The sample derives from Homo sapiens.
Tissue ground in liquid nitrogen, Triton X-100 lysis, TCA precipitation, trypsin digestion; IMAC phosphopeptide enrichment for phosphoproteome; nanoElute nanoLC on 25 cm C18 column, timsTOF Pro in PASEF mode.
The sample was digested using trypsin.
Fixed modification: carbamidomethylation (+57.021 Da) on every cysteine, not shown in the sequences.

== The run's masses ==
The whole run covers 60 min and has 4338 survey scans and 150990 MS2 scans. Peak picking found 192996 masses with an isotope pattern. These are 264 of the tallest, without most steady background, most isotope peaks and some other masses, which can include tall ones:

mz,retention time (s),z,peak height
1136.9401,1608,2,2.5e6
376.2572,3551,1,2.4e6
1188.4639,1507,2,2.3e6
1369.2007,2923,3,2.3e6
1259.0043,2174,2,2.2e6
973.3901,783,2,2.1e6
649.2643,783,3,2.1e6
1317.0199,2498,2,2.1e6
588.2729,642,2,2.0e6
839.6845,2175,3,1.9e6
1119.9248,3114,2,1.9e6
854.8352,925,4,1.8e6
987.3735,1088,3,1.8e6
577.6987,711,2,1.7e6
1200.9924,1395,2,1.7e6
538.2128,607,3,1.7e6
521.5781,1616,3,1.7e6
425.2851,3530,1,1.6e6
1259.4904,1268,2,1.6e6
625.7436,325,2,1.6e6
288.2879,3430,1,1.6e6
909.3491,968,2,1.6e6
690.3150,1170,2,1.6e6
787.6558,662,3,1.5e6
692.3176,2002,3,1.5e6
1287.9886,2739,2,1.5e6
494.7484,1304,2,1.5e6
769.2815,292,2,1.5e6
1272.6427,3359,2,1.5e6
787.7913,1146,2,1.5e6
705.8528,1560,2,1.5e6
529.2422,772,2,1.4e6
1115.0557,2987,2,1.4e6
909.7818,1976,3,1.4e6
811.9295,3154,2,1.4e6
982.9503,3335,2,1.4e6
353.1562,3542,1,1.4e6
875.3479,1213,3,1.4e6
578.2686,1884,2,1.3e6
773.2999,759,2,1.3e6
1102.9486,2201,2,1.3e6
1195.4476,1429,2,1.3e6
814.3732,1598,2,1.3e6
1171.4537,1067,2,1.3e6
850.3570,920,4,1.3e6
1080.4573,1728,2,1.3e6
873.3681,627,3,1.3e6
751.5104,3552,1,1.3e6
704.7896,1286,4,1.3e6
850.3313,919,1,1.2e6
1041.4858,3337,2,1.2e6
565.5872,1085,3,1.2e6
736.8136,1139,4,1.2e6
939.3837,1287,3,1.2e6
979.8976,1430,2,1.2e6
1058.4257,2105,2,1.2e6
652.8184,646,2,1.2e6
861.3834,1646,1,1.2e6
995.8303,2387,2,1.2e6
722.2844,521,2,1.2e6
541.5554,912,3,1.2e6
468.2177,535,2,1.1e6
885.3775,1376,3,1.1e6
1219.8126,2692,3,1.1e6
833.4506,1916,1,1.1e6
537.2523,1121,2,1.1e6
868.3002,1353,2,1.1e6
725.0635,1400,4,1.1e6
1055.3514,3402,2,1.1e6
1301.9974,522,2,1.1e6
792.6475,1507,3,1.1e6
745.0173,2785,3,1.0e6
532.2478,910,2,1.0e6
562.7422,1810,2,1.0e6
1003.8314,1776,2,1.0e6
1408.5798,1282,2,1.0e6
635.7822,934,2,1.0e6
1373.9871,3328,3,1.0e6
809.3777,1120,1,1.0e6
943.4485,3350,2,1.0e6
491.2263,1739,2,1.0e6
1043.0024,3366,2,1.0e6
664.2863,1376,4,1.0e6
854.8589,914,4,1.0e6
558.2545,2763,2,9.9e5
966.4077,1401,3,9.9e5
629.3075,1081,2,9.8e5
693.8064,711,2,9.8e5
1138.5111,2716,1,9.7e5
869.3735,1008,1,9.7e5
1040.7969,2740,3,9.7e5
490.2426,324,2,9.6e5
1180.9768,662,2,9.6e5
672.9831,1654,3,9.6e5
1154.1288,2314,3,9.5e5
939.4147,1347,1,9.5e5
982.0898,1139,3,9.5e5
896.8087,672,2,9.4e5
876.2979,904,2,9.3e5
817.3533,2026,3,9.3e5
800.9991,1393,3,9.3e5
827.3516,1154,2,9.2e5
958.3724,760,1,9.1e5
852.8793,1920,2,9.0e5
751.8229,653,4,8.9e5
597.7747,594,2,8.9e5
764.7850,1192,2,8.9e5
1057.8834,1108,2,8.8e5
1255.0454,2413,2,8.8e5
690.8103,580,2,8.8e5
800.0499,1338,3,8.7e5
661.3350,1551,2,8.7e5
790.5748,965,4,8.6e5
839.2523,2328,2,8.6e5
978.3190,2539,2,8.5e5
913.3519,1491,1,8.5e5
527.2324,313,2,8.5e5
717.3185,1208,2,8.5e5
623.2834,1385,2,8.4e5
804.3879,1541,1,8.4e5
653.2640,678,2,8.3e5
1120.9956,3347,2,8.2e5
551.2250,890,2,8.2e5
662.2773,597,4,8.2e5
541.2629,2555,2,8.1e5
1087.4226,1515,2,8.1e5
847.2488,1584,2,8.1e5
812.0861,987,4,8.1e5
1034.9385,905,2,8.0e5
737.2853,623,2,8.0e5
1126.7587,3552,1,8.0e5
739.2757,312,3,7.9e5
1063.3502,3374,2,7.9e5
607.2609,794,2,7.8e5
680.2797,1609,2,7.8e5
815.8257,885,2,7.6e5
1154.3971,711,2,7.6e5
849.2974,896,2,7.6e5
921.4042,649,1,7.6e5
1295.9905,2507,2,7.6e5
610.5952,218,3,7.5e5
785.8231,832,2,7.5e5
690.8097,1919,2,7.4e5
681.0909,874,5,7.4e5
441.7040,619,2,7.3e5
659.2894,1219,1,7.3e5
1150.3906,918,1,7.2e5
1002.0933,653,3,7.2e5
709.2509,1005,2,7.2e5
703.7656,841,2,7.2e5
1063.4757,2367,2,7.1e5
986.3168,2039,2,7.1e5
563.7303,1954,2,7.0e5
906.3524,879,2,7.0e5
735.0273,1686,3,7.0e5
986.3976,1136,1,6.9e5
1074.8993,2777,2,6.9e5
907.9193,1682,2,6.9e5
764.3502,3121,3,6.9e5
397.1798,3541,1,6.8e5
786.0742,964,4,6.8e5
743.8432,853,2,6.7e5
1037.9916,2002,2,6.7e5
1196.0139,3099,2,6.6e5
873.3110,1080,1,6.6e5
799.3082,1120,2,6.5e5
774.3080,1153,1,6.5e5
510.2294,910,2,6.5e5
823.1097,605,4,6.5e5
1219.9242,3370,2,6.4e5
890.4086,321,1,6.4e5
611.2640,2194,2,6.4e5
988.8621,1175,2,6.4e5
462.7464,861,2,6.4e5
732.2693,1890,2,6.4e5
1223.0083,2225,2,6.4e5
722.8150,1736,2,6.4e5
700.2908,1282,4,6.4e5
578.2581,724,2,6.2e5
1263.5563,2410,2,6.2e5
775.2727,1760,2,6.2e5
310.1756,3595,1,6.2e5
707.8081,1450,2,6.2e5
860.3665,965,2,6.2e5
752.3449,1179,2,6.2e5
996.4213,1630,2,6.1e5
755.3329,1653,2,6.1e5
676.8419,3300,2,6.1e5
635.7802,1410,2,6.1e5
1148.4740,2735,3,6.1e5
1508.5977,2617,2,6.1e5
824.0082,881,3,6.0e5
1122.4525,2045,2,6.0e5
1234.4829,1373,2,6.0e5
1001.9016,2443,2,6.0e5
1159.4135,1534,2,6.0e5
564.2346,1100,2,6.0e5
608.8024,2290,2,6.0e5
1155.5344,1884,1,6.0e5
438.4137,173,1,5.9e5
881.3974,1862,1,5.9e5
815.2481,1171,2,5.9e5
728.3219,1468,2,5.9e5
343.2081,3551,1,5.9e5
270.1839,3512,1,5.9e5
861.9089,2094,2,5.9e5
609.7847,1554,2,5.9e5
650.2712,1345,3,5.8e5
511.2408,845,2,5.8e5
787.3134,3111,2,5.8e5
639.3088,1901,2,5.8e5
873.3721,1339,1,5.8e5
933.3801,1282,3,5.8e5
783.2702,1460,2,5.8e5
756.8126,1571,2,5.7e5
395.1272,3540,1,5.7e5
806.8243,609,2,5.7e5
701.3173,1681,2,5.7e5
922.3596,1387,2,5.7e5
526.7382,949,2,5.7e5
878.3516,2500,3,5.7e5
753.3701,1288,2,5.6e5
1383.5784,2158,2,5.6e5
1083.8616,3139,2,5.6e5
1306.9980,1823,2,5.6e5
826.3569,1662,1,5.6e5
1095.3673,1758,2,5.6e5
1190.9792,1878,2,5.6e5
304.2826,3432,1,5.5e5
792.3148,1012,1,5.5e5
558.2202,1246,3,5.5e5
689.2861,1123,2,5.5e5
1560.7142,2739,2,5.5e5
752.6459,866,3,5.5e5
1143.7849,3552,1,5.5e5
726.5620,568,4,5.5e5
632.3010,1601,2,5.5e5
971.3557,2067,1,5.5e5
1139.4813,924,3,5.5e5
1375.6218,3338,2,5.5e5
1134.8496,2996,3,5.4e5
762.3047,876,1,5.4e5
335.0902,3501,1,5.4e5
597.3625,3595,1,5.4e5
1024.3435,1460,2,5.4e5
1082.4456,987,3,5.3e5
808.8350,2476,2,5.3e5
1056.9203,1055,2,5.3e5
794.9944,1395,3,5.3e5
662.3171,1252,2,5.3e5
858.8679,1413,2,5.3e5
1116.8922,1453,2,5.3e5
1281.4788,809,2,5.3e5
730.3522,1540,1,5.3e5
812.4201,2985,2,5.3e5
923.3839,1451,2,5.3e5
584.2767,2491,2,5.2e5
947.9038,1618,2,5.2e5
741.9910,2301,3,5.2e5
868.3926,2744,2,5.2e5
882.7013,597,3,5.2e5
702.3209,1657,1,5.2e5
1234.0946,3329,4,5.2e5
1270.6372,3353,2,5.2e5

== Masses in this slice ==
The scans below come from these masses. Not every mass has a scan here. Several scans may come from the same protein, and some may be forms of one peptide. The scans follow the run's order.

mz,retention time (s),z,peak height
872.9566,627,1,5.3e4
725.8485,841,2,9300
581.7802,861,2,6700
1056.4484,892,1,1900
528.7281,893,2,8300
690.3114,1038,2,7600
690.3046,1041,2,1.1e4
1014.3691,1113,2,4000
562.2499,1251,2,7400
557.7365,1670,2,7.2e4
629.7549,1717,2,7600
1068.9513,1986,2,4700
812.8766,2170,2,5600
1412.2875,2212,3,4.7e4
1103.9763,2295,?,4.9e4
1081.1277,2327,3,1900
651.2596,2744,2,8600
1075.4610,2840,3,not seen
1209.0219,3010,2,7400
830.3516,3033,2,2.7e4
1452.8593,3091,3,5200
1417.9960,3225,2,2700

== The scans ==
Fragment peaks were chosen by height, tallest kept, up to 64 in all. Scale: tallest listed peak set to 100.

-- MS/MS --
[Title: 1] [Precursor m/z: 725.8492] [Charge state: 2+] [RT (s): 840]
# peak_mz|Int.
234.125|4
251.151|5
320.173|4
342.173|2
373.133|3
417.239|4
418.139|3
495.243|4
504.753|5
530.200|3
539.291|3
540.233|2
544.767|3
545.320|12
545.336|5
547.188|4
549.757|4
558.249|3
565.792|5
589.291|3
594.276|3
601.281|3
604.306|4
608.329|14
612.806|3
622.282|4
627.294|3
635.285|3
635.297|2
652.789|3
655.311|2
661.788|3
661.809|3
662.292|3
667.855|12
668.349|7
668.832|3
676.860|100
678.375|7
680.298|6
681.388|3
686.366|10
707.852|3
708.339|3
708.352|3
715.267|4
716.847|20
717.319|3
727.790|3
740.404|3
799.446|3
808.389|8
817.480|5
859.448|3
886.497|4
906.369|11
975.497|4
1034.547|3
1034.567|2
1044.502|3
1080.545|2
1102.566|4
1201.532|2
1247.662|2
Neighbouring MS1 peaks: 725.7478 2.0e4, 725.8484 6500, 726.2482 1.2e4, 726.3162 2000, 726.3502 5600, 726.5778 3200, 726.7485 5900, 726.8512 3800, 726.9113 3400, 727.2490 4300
Labelled peaks:
b2	251.15
b3-H3PO4	320.17
y5	545.34
b4	547.19
b10-H2O++	549.76
y12-H3PO4++	608.33
b12++	652.79
precursor-H3PO4++	676.86
b7-H3PO4	680.30
precursor-H2O++	716.85
b8-H3PO4	808.39
y8	817.48
y9-H2O	886.50
b8	906.37
y11-H3PO4	1102.57
Match: HLS(+79.97)ESSGKPLSTK - 85% / HLSES(+79.97)SGKPLSTK - 15%
The fragments leave the site open.

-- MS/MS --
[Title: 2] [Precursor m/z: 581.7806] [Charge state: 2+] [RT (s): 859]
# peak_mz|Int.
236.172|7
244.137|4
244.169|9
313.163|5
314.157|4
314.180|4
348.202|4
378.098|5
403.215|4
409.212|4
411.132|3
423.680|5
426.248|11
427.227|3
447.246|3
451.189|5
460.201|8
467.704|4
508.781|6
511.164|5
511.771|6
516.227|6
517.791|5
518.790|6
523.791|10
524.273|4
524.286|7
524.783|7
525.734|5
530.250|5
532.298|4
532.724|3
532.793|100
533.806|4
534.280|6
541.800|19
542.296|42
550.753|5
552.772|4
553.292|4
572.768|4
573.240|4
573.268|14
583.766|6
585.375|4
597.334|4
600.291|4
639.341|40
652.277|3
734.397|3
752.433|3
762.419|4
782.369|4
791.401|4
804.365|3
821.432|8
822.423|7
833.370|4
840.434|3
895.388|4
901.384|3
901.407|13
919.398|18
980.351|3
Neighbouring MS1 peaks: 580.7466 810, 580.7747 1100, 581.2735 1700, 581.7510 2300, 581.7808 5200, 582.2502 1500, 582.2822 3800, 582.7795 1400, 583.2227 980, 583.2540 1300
Labelled peaks: no ion series assigned
Match: no peptide assigned

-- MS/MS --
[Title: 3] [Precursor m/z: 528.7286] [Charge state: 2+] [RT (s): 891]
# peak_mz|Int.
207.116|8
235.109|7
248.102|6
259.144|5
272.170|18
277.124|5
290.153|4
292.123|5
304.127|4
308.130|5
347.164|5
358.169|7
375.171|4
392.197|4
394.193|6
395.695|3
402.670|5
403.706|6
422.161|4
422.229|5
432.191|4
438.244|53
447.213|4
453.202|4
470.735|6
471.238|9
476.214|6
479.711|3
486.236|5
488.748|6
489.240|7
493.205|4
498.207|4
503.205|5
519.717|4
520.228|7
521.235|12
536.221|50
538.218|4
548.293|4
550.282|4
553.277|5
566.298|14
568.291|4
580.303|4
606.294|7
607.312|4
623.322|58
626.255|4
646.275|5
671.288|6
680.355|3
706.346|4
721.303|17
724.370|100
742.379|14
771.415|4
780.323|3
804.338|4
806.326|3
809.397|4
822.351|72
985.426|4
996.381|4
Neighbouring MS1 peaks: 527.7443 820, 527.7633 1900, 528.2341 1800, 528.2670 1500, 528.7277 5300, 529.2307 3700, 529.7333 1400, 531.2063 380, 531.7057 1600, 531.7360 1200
Labelled peaks:
a2	207.12
b2	235.11
y2	272.17
b4-H2O	375.17
y7-H2O++	402.67
y4-H3PO4	438.24
y8++	493.21
precursor-H2O++	519.72
b5	521.24
y4	536.22
y5-H3PO4	566.30
y6-H3PO4	623.32
y5-H2O	646.28
y6	721.30
y7-H3PO4	724.37
y7-H2O	804.34
y7	822.35
y8	985.43
Match: AYTGQPS(+79.97)PR - 99%

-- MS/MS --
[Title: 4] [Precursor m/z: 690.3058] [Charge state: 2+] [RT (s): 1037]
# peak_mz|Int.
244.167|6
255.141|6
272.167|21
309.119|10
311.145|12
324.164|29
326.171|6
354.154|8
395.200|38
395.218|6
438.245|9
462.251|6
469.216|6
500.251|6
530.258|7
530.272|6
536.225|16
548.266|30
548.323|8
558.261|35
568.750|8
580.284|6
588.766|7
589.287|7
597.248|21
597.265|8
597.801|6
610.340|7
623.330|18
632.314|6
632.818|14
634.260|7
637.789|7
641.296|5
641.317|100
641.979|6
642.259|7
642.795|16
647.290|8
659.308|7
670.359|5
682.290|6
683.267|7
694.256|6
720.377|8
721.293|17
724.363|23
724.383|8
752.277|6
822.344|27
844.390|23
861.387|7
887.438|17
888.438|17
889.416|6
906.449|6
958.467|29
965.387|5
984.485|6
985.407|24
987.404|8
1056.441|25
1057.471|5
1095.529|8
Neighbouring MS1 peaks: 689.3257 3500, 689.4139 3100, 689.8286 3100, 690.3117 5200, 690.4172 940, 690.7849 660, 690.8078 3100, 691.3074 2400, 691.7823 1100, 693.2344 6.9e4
Against scan 3, the neutral mass is about 323.15 Da heavier. Shared peaks include that scan's y2, y6, y7 and y8. Moved by the same mass: that scan's b2 to 558.26 (b5 here), b5 to 844.39 (b8 here).
Labelled peaks:
y2-NH3	255.14
y2	272.17
b3	324.16
b4	395.20
y4-H3PO4	438.25
y10-H3PO4++	548.27
b5	558.26
y10++	597.25
y11-H3PO4++	597.80
y11-H2O++	637.79
b6-H2O	641.30
precursor-H3PO4++	641.32
b6	659.31
y6	721.29
y7-H3PO4	724.36
y7	822.34
b8	844.39
y8-H3PO4	887.44
y8-H3PO4 13C	888.44
y9-H3PO4	958.47
y8	985.41
y9	1056.44
y10-H3PO4	1095.53
Match: SVHAYTGQPS(+79.97)PR - 99%

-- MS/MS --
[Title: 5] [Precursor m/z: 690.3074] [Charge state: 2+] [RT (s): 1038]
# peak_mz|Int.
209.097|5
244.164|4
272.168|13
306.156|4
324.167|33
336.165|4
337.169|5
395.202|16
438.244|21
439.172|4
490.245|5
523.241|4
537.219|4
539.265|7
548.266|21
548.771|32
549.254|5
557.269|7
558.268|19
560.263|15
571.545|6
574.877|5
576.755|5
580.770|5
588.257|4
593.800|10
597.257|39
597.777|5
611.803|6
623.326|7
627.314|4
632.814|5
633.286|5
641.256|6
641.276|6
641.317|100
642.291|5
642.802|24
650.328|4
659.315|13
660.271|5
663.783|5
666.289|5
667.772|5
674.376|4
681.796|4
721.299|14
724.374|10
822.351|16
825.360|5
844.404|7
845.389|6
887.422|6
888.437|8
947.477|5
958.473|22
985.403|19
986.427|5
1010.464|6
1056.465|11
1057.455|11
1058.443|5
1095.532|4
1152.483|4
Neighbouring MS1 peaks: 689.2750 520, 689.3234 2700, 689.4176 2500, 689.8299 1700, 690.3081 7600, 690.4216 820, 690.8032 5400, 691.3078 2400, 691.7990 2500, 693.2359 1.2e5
The same precursor as scan 4 and at about the same time. Shared peaks include scan 4's b5, b6, b8, y2, y6, y7, y8 and y10++.
Labelled peaks:
y2	272.17
b3-H2O	306.16
b3	324.17
b4	395.20
y4-H3PO4	438.24
y3	439.17
y10-H3PO4++	548.27
b5	558.27
y10-H2O++	588.26
y10++	597.26
y6-H3PO4	623.33
precursor-H3PO4++	641.32
b6	659.32
precursor-NH3++	681.80
y6	721.30
y7-H3PO4	724.37
y7	822.35
b8	844.40
y8-H3PO4	887.42
y9-H3PO4	958.47
y8	985.40
b10-H3PO4	1010.46
y9	1056.47
y10-H3PO4	1095.53
Match: SVHAYTGQPS(+79.97)PR - 99%

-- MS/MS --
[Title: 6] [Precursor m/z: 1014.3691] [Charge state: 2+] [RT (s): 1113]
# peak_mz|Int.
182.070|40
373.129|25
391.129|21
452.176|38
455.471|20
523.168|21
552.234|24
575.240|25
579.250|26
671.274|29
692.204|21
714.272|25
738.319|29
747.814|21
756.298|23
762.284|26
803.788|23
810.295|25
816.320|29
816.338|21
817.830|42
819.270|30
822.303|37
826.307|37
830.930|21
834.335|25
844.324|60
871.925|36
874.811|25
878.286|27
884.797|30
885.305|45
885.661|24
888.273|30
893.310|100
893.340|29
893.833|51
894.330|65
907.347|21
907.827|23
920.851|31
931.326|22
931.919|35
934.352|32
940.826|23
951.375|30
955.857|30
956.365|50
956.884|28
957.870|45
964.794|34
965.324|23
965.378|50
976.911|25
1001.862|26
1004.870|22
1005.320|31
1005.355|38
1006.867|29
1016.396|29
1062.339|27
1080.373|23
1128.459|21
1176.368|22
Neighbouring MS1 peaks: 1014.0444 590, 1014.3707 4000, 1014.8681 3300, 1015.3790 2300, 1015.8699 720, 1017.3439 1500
Labelled peaks:
b4-NH3	452.18
b5-H2O	579.25
b14-NH3++	810.30
y7-H2O	816.34
y7	834.34
y15-H3PO4++	844.32
b15-NH3++	874.81
y15-NH3++	884.80
y15-NH3++ 13C	885.31
y15++	893.31
precursor-H3PO4++	965.38
precursor-H2O++	1005.36
b9-NH3	1062.34
b10-H2O	1176.37
Match: QNPEQS(+79.97)ADEDAEKNEED - 50%

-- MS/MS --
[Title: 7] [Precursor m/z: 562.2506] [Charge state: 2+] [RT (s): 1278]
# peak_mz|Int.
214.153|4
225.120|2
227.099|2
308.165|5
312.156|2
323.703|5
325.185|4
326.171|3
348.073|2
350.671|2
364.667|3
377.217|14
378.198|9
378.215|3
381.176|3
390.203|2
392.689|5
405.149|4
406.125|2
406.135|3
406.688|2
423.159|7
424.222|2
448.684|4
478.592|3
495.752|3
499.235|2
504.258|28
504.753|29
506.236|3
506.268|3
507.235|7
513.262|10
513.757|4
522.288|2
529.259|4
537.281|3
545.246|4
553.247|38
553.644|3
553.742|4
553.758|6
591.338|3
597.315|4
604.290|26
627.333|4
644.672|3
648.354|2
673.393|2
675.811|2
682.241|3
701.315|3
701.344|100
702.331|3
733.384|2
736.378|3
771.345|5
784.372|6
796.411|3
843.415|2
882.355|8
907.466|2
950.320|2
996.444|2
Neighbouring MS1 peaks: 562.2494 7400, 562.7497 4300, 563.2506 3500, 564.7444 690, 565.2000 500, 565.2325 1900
Labelled peaks:
a2	214.15
b2-NH3	225.12
b3-H3PO4	325.19
y4	378.20
int. PPEG	381.18
y8-H3PO4++	392.69
b3-H2O	405.15
b3-NH3	406.14
b3	423.16
y5	507.24
precursor-H3PO4++	513.26
precursor-H2O++	553.25
precursor-NH3++	553.74
y6	604.29
y7	701.34
y8-H3PO4	784.37
y8	882.36
Match: QLT(+79.97)PPEGSSK - 99%

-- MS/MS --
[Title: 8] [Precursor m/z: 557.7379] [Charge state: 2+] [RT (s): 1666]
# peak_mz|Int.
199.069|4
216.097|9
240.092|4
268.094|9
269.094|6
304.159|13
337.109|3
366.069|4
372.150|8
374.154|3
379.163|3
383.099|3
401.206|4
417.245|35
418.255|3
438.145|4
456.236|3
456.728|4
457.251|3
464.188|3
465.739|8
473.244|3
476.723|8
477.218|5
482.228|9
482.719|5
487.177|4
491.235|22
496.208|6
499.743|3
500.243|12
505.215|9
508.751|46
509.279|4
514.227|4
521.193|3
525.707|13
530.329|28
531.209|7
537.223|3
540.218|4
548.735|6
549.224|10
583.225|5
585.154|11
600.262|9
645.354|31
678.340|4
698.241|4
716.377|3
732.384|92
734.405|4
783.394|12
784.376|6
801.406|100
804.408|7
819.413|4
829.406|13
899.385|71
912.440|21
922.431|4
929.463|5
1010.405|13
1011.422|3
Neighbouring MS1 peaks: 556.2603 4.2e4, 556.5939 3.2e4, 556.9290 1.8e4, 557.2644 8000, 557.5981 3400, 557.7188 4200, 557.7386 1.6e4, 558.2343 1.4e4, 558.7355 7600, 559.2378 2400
Labelled peaks:
b2-NH3	199.07
b2	216.10
y2	304.16
b3-NH3	366.07
b4-H3PO4	372.15
b3	383.10
y7-H3PO4++	401.21
y3	417.25
b5-H3PO4	487.18
y8-H2O++	505.22
precursor-H3PO4++	508.75
y8++	514.23
y4	530.33
precursor-H2O++	548.74
precursor-NH3++	549.22
b5	585.15
b6-H3PO4	600.26
y5	645.35
b6	698.24
y6	732.38
y7-H3PO4	801.41
y7	899.39
y8-H3PO4	929.46
y8-NH3	1010.41
Match: SQS(+79.97)SDLLER - 99%

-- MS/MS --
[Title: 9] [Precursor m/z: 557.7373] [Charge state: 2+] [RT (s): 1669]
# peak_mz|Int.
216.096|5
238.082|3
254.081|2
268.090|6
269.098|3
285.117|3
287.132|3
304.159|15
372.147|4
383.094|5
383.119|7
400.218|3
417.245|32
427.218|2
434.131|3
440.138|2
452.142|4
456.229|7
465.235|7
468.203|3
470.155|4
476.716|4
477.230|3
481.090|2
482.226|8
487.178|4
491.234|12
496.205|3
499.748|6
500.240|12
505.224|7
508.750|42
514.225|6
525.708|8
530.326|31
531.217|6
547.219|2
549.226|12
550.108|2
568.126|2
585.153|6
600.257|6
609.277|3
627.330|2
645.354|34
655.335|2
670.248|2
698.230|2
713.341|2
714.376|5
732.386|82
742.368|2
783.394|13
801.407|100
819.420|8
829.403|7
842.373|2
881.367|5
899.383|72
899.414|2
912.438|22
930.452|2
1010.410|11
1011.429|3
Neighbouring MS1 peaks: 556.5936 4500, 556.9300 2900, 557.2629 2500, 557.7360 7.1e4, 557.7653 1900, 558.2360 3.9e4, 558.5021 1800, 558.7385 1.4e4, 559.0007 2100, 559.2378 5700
Same precursor as scan 8 and at about the same time. Shared peaks include scan 8's b6, y2, y3, y4, y5, y6, y7 and y8++.
Labelled peaks:
b2	216.10
b3-H3PO4	285.12
y2-NH3	287.13
y2	304.16
b4-H3PO4	372.15
b3	383.09
y3-NH3	400.22
y3	417.25
y8-H3PO4++	465.24
b5-H3PO4	487.18
y8-H2O++	505.22
precursor-H3PO4++	508.75
y8++	514.23
y4	530.33
precursor-NH3++	549.23
b5-NH3	568.13
b5	585.15
b6-H3PO4	600.26
y5	645.35
b6	698.23
b7-H3PO4	713.34
y6-H2O	714.38
y6	732.39
y7-H3PO4	801.41
y7-H2O	881.37
y7	899.38
y8-NH3	1010.41
Match: SQS(+79.97)SDLLER - 99%

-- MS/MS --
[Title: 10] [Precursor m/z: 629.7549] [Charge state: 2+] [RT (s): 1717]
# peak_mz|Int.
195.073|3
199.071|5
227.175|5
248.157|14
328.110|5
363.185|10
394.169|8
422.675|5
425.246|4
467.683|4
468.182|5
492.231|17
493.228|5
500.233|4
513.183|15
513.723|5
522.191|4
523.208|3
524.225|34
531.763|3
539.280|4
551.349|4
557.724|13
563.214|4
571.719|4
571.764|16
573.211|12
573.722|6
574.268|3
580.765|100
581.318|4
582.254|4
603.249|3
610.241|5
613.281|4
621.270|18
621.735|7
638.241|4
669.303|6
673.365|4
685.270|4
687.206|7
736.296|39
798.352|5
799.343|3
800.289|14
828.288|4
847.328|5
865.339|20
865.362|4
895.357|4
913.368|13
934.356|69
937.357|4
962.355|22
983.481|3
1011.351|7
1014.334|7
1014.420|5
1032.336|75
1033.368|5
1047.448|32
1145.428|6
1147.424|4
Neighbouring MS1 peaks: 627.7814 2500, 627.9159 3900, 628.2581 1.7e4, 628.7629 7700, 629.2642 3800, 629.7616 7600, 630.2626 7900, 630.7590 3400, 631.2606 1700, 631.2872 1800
Labelled peaks:
b2	227.18
y2	248.16
y3	363.19
b3	394.17
y8-H3PO4++	467.68
y4	492.23
b4	523.21
y9-H3PO4++	524.23
y9++	573.21
precursor-H3PO4++	580.77
a5	610.24
y5	621.27
b5	638.24
b6-H3PO4	669.30
y6	736.30
b7-H3PO4	798.35
y7-H2O	847.33
y7	865.34
b8-H3PO4	913.37
y8-H3PO4	934.36
b8	1011.35
y8-H2O	1014.33
b9-H3PO4	1014.42
y8	1032.34
y9-H3PO4	1047.45
y9	1145.43
Match: LLS(+79.97)EDEEDTK - 99%

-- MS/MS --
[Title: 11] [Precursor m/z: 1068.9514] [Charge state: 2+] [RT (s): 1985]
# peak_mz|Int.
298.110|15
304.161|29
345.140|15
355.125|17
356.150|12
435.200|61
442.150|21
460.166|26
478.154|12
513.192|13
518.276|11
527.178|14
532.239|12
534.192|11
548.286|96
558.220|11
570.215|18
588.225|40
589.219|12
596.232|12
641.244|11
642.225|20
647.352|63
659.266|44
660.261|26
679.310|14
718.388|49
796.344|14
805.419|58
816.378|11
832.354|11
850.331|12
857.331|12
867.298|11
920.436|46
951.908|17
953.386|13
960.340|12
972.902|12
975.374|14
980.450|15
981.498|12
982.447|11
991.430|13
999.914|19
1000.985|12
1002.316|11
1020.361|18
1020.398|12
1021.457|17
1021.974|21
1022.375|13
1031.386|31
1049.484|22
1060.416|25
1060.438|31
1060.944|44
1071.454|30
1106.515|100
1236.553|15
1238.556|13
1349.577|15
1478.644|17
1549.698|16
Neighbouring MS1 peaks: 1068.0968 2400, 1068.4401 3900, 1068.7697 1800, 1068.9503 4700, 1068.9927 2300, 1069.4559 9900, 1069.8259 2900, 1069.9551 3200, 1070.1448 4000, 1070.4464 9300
Labelled peaks:
y2	304.16
b3	345.14
y3	435.20
b4-H2O	442.15
b4	460.17
y4	548.29
b5-H2O	570.22
b5	588.23
b6-H2O	641.24
b6-NH3	642.23
y5	647.35
b6	659.27
y6	718.39
y7	805.42
y8	920.44
y17-H2O++	951.91
b9	1031.39
y9	1049.48
precursor-NH3++	1060.44
precursor-NH3++ 13C	1060.94
y10	1106.52
y12	1349.58
y13	1478.64
y14	1549.70
Match: SEQDQAENEGEDSAVLMER - 99%

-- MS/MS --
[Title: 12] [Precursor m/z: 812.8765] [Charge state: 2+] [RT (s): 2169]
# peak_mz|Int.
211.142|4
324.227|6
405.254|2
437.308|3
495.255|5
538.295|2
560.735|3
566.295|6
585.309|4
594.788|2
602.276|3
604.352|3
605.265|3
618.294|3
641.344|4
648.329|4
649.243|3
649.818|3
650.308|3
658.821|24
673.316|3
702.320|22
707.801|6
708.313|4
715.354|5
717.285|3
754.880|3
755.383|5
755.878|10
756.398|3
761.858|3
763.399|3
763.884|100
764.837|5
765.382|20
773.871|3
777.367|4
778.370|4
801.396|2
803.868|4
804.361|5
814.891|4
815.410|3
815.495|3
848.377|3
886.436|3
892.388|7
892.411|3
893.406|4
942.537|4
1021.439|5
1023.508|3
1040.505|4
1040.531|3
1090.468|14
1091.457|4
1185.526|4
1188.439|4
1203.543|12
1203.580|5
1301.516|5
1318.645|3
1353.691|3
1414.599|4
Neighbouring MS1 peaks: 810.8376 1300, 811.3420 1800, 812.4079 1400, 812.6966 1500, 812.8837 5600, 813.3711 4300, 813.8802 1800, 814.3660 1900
Labelled peaks:
b2	211.14
b3	324.23
b4	437.31
y10-H3PO4++	602.28
y5	648.33
y11-H3PO4++	658.82
y11++	707.80
y12-H3PO4++	715.35
precursor-H3PO4++	763.88
y6	777.37
precursor-H2O++	803.87
precursor-NH3++	804.36
b7	848.38
y7	892.41
y8	1021.44
y9-H3PO4	1090.47
y9	1188.44
y10-H3PO4	1203.54
y10	1301.52
y11	1414.60
Match: PLLLS(+79.97)EDEEDTKR - 99%

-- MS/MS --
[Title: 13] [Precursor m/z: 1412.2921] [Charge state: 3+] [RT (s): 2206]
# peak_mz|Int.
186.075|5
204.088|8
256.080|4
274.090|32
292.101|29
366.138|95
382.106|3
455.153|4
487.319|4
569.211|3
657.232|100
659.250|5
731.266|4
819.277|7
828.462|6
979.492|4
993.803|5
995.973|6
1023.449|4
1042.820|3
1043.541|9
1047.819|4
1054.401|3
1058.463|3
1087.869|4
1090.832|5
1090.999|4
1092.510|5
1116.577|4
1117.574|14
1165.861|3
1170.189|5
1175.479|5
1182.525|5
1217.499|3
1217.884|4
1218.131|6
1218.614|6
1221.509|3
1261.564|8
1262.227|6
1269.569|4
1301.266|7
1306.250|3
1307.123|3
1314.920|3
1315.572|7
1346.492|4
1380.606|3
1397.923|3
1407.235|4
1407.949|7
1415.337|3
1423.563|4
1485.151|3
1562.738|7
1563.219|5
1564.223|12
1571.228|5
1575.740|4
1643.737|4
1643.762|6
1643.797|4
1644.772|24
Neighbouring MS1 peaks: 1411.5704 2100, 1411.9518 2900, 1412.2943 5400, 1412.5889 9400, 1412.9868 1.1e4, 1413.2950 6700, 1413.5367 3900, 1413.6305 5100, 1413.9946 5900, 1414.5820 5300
Labelled peaks: no ion series assigned
Match: unidentified

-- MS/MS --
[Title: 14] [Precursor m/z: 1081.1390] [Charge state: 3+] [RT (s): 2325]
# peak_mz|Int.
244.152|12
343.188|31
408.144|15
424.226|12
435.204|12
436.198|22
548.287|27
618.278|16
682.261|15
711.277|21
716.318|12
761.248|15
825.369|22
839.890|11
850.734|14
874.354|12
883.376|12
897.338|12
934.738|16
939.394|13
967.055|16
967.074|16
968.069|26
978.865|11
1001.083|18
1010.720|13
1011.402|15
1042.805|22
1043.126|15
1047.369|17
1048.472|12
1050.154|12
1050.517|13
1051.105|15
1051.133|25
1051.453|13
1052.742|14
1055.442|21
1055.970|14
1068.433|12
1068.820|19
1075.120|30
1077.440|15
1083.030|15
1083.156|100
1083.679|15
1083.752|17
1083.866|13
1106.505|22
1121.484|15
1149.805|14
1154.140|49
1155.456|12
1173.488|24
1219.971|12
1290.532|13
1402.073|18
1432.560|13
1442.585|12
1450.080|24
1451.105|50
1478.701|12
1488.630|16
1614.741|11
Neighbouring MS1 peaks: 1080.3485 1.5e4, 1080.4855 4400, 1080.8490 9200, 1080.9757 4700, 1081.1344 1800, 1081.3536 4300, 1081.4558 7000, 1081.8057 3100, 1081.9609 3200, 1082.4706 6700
Labelled peaks:
b3	343.19
y3	435.20
y4	548.29
y11++	618.28
b13-H2O++	716.32
precursor-H3PO4+++	1048.47
b19++	1068.43
precursor-H2O+++	1075.12
y10	1106.51
y26++	1450.08
Match: QLTPPEGS(+79.97)SKSEQDQAENEGEDSAVLMER - 15% / QLTPPEGSS(+79.97)KSEQDQAENEGEDSAVLMER - 15% / QLT(+79.97)PPEGSSKSEQDQAENEGEDSAVLMER - 15% / QLTPPEGSSKS(+79.97)EQDQAENEGEDSAVLMER - 10%
The fragments leave the site open.

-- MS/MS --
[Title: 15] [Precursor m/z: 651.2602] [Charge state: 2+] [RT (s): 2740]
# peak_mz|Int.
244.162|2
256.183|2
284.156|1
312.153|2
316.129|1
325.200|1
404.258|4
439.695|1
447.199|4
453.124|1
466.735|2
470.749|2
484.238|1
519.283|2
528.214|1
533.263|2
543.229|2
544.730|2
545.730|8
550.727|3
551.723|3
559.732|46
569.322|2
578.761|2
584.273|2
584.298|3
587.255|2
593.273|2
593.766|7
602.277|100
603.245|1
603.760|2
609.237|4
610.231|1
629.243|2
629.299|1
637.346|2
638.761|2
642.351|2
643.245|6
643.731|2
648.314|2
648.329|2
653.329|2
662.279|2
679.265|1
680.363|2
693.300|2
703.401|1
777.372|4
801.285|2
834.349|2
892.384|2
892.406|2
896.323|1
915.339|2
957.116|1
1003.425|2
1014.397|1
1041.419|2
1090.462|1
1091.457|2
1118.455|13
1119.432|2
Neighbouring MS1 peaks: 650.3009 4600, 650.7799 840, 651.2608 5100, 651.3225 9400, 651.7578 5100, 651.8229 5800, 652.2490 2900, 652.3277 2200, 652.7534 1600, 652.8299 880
Compared with scan 12, this peptide measures about 323.23 Da lighter. Shared peaks include that scan's y5, y6 and y7.
Labelled peaks:
b3-H3PO4	312.15
y3	404.26
y4	519.28
y9-H3PO4++	545.73
precursor-H3PO4++	602.28
y5	648.33
y6	777.37
y7	892.41
y8-H2O	1003.43
y9-H3PO4	1090.46
y9-H3PO4 13C	1091.46
Match: LS(+79.97)EDEEDTKR - 90%

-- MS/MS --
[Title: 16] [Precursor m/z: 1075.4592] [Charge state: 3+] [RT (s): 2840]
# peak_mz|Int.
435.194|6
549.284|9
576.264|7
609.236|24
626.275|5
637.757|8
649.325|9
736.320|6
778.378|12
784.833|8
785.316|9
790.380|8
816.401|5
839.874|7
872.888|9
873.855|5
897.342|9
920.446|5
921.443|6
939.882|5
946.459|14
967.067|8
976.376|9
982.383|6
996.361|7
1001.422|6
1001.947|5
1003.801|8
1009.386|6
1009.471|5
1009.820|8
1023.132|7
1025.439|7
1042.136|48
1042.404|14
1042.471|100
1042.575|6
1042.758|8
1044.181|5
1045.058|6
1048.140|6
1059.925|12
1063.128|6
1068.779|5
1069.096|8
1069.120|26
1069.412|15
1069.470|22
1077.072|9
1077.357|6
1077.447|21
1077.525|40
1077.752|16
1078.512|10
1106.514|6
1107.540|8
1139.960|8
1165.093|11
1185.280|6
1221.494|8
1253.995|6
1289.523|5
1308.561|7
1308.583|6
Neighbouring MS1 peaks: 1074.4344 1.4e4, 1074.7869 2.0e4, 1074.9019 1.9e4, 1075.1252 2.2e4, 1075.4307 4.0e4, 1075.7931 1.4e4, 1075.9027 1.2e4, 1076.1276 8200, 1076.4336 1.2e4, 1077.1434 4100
Labelled peaks:
y3	435.19
b16++	873.86
y8	920.45
y8 13C	921.44
y18++	1025.44
b19++	1059.93
precursor-H2O+++	1069.47
b11-H3PO4	1077.53
y10	1106.51
b23++	1254.00
b24++	1289.52
Match: (-17.03)-QLT(+79.97)PPEGSSKSEQDQAENEGEDSAVLMER - 30% / (-17.03)-QLTPPEGS(+79.97)SKSEQDQAENEGEDSAVLMER - 25% / (-17.03)-QLTPPEGSS(+79.97)KSEQDQAENEGEDSAVLMER - 25% / (-17.03)-QLTPPEGSSKS(+79.97)EQDQAENEGEDSAVLMER - 10%
The fragments leave the site open.

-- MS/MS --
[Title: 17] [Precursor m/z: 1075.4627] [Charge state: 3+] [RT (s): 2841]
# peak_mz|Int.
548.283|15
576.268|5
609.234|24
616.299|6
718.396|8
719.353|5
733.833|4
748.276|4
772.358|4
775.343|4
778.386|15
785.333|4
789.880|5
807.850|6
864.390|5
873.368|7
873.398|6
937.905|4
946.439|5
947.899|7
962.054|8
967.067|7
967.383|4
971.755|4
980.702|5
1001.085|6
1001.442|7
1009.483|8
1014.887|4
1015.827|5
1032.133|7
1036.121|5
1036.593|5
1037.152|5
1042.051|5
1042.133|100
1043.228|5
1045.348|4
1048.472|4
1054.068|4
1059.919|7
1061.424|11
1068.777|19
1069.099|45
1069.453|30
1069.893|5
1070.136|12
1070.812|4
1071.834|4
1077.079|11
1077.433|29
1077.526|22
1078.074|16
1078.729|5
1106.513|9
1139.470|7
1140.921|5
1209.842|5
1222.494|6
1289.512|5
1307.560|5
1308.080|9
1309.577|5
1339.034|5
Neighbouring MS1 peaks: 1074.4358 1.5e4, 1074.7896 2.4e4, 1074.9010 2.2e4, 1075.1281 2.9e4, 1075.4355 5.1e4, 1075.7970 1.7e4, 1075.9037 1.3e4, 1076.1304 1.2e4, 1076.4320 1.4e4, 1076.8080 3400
Labelled peaks:
y4	548.28
y6	718.40
y14++	775.34
b19++	1059.92
precursor-H2O+++	1069.45
b11-H3PO4	1077.53
y10	1106.51
b24++	1289.51
b25++	1339.03
Match: (-17.03)-QLT(+79.97)PPEGSSKSEQDQAENEGEDSAVLMER - 25% / (-17.03)-QLTPPEGS(+79.97)SKSEQDQAENEGEDSAVLMER - 15% / (-17.03)-QLTPPEGSS(+79.97)KSEQDQAENEGEDSAVLMER - 10% / (-17.03)-QLTPPEGSSKS(+79.97)EQDQAENEGEDSAVLMER - 5%
The fragments leave the site open.

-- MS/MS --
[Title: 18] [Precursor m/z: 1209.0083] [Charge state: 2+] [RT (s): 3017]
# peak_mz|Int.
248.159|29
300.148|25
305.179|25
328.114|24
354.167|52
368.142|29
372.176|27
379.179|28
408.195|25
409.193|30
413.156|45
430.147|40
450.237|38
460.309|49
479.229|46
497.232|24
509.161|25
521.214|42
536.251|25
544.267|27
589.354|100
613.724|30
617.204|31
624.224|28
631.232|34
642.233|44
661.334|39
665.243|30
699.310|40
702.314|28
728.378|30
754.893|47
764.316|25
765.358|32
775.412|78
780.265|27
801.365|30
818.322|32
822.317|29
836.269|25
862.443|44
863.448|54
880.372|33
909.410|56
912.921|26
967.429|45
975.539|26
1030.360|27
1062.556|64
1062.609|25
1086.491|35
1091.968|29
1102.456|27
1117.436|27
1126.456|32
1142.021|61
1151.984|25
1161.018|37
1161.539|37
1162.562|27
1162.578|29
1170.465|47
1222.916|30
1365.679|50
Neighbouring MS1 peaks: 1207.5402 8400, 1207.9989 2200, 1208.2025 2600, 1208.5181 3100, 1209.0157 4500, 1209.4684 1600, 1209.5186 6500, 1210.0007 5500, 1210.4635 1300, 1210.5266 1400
Labelled peaks:
y2	248.16
int. EEL	372.18
y4	460.31
b4-H2O	479.23
b4	497.23
b5-H2O	536.25
y5	589.35
y7	775.41
b7	836.27
y8	862.44
y9	975.54
y10	1062.56
y21-H3PO4++	1086.49
y21-H2O++	1126.46
b11-H3PO4	1170.47
y13	1365.68
Match: FFTTGS(+79.97)DSESESSLSGEELVTK - 35% / FFTTGSDS(+79.97)ESESSLSGEELVTK - 25% / FFTT(+79.97)GSDSESESSLSGEELVTK - 10% / FFT(+79.97)TGSDSESESSLSGEELVTK - 10%
The fragments leave the site open.

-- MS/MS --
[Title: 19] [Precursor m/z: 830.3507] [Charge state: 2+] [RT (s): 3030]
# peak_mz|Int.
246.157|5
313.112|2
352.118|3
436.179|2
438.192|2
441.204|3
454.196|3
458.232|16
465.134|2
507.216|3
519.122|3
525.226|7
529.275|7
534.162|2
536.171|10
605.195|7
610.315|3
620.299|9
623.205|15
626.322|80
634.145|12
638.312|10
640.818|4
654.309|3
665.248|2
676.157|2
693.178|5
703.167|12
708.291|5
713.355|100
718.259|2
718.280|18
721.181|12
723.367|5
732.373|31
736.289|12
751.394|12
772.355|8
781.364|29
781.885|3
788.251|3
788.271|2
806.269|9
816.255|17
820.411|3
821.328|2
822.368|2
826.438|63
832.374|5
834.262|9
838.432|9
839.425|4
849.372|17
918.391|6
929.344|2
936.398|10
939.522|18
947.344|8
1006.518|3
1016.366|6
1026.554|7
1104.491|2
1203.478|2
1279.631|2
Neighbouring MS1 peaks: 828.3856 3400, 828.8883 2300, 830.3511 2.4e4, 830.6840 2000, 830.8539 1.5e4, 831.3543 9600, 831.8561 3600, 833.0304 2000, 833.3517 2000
Labelled peaks:
y2	246.16
y4-NH3	441.20
y4	458.23
b4	519.12
y5	529.28
b5-H3PO4	536.17
b6-H3PO4	623.21
y6	626.32
b5	634.15
b6-H2O	703.17
y7	713.36
b6	721.18
b7-H3PO4	736.29
precursor-H3PO4++	781.36
a7	806.27
b7-H2O	816.26
y8	826.44
b7	834.26
b8-H3PO4	849.37
b8-H2O	929.34
b9-H3PO4	936.40
y9	939.52
b8	947.34
b9-H2O	1016.37
y10	1026.55
b11-H3PO4	1104.49
Match: ALS(+79.97)S(+79.97)DSILSPAPDAR - 99%

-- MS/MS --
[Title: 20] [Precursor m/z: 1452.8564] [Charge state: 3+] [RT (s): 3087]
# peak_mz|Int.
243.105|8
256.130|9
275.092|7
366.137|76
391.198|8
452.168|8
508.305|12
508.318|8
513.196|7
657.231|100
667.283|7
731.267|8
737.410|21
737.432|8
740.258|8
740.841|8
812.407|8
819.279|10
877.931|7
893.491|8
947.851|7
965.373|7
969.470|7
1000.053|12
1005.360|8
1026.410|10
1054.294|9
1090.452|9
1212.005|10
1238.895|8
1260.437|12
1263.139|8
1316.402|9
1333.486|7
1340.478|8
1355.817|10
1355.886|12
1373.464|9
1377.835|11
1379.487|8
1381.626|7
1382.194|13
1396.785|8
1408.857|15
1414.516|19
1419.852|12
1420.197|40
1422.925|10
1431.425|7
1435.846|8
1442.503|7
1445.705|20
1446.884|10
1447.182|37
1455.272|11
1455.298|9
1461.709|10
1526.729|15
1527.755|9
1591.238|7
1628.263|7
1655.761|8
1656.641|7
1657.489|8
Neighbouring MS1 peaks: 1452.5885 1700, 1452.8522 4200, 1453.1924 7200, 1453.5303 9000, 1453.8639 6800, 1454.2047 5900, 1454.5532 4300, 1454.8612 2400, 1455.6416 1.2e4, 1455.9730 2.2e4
Labelled peaks:
b2	243.11
b4-NH3	452.17
y4	508.32
y7	737.41
y9	893.49
b16++	947.85
b17++	1005.36
y13	1381.63
precursor-H3PO4+++	1420.20
precursor-NH3+++	1447.18
Match: QNPEQS(+79.97)ADEDAEKNEEDSEGS(+79.97)S(+79.97)DEDEDEDGVSAATFLK - 20% / QNPEQS(+79.97)ADEDAEKNEEDS(+79.97)EGSS(+79.97)DEDEDEDGVSAATFLK - 15% / QNPEQS(+79.97)ADEDAEKNEEDS(+79.97)EGS(+79.97)SDEDEDEDGVSAATFLK - 15%
The fragments leave the site open.

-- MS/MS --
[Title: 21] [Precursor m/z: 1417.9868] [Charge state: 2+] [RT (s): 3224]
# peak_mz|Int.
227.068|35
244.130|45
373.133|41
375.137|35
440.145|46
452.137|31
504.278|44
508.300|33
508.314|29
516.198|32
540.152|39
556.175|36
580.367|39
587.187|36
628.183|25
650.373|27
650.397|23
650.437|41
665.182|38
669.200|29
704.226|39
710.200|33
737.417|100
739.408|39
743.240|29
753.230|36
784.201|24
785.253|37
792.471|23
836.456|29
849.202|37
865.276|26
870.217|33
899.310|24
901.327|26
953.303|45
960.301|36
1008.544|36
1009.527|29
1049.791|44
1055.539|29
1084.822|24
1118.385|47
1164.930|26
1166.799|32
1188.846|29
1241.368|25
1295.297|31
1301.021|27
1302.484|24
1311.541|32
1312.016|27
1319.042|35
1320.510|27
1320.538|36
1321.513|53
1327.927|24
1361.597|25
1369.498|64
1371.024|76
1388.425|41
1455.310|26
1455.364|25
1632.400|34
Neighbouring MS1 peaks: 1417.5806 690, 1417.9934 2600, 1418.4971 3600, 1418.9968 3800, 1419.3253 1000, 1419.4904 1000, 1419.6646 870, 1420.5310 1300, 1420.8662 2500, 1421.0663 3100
Labelled peaks:
b2-NH3	227.07
b3	373.13
y4	508.31
y6	650.40
y7	737.42
b7-H3PO4	743.24
b6	784.20
y10	1008.54
b11-H3PO4	1241.37
y24-H3PO4++	1312.02
Match: NEEDS(+79.97)EGSS(+79.97)DEDEDEDGVSAATFLK - 45% / NEEDS(+79.97)EGS(+79.97)SDEDEDEDGVSAATFLK - 30% / NEEDSEGS(+79.97)S(+79.97)DEDEDEDGVSAATFLK - 15%
The fragments leave the site open.

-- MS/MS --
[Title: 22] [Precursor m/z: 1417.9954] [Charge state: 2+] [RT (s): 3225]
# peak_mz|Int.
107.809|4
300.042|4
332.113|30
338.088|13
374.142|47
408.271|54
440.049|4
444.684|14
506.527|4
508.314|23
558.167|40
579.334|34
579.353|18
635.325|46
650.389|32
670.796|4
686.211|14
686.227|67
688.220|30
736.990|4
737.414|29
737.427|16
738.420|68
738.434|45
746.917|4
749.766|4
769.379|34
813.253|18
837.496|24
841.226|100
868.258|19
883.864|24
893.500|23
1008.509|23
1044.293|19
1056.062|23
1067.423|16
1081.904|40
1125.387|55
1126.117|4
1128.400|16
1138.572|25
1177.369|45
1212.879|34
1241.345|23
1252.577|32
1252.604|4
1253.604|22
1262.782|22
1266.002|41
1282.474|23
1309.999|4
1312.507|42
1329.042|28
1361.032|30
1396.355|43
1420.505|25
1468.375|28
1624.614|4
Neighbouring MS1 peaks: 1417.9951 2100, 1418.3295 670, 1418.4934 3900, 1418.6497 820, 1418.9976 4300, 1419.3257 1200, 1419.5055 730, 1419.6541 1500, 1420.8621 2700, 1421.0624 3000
Labelled peaks:
y4	508.31
y5	579.35
y6	650.39
b6-H3PO4	686.23
y7	737.41
b7	841.23
y9	893.50
y20-H2O++	1081.90
b11-H3PO4	1241.35
y12	1252.60
Match: NEEDS(+79.97)EGSS(+79.97)DEDEDEDGVSAATFLK - 50% / NEEDS(+79.97)EGS(+79.97)SDEDEDEDGVSAATFLK - 25% / NEEDSEGS(+79.97)S(+79.97)DEDEDEDGVSAATFLK - 15%
The fragments leave the site open.

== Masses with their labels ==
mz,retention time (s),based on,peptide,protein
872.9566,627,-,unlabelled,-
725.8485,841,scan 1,HLS(+79.97)ESSGKPLSTK (site uncertain),MISP
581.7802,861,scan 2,unlabelled,-
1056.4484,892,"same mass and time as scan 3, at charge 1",AYTGQPS(+79.97)PR,MISP
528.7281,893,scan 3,AYTGQPS(+79.97)PR,MISP
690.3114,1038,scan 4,SVHAYTGQPS(+79.97)PR,MISP
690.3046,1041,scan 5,SVHAYTGQPS(+79.97)PR,MISP
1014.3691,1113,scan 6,QNPEQS(+79.97)ADEDAEKNEED (uncertain),"EIF3C (or a close relative), if the peptide is right"
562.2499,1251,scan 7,QLT(+79.97)PPEGSSK,EIF3C (or a close relative)
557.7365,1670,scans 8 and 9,SQS(+79.97)SDLLER,MISP
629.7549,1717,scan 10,LLS(+79.97)EDEEDTK,EIF3C (or a close relative)
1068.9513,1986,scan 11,SEQDQAENEGEDSAVLMER,EIF3C (or a close relative)
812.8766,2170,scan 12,PLLLS(+79.97)EDEEDTKR,EIF3C (or a close relative)
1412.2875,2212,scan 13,unlabelled,-
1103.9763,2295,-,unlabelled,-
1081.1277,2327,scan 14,QLTPPEGS(+79.97)SKSEQDQAENEGEDSAVLMER (only a guess),"EIF3C (or a close relative), if the peptide is right"
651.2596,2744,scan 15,LS(+79.97)EDEEDTKR,EIF3C (or a close relative)
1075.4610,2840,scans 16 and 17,(-17.03)-QLT(+79.97)PPEGSSKSEQDQAENEGEDSAVLMER (site uncertain),EIF3C (or a close relative)
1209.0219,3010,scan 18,FFTTGS(+79.97)DSESESSLSGEELVTK (site uncertain),EIF3C (or a close relative)
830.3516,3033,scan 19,ALS(+79.97)S(+79.97)DSILSPAPDAR,MISP
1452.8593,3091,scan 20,QNPEQS(+79.97)ADEDAEKNEEDSEGS(+79.97)S(+79.97)DEDEDEDGVSAATFLK (only a guess),"EIF3C (or a close relative), if the peptide is right"
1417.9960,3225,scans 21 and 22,NEEDS(+79.97)EGSS(+79.97)DEDEDEDGVSAATFLK (site uncertain),EIF3C (or a close relative)

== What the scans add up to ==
- Scans 1, 3, 4, 5, 8, 9 and 19: 5 peptides of Mitotic interactor and substrate of PLK1 (MISP, Q8IVT2). These scans cover residues 69-80, 392-406, 469-481 and 541-549 of its 679 residues.
- Scans 7, 10, 11, 12, 15, 16, 18, 21 and 22: 8 peptides of Eukaryotic translation initiation factor 3 subunit C (EIF3C, Q99613). These scans cover residues 4-25, 35-47, 174-198 and 522-550 of its 913 residues. Each could also come from a close relative. Scans 6, 14, 17 and 20 may belong here too.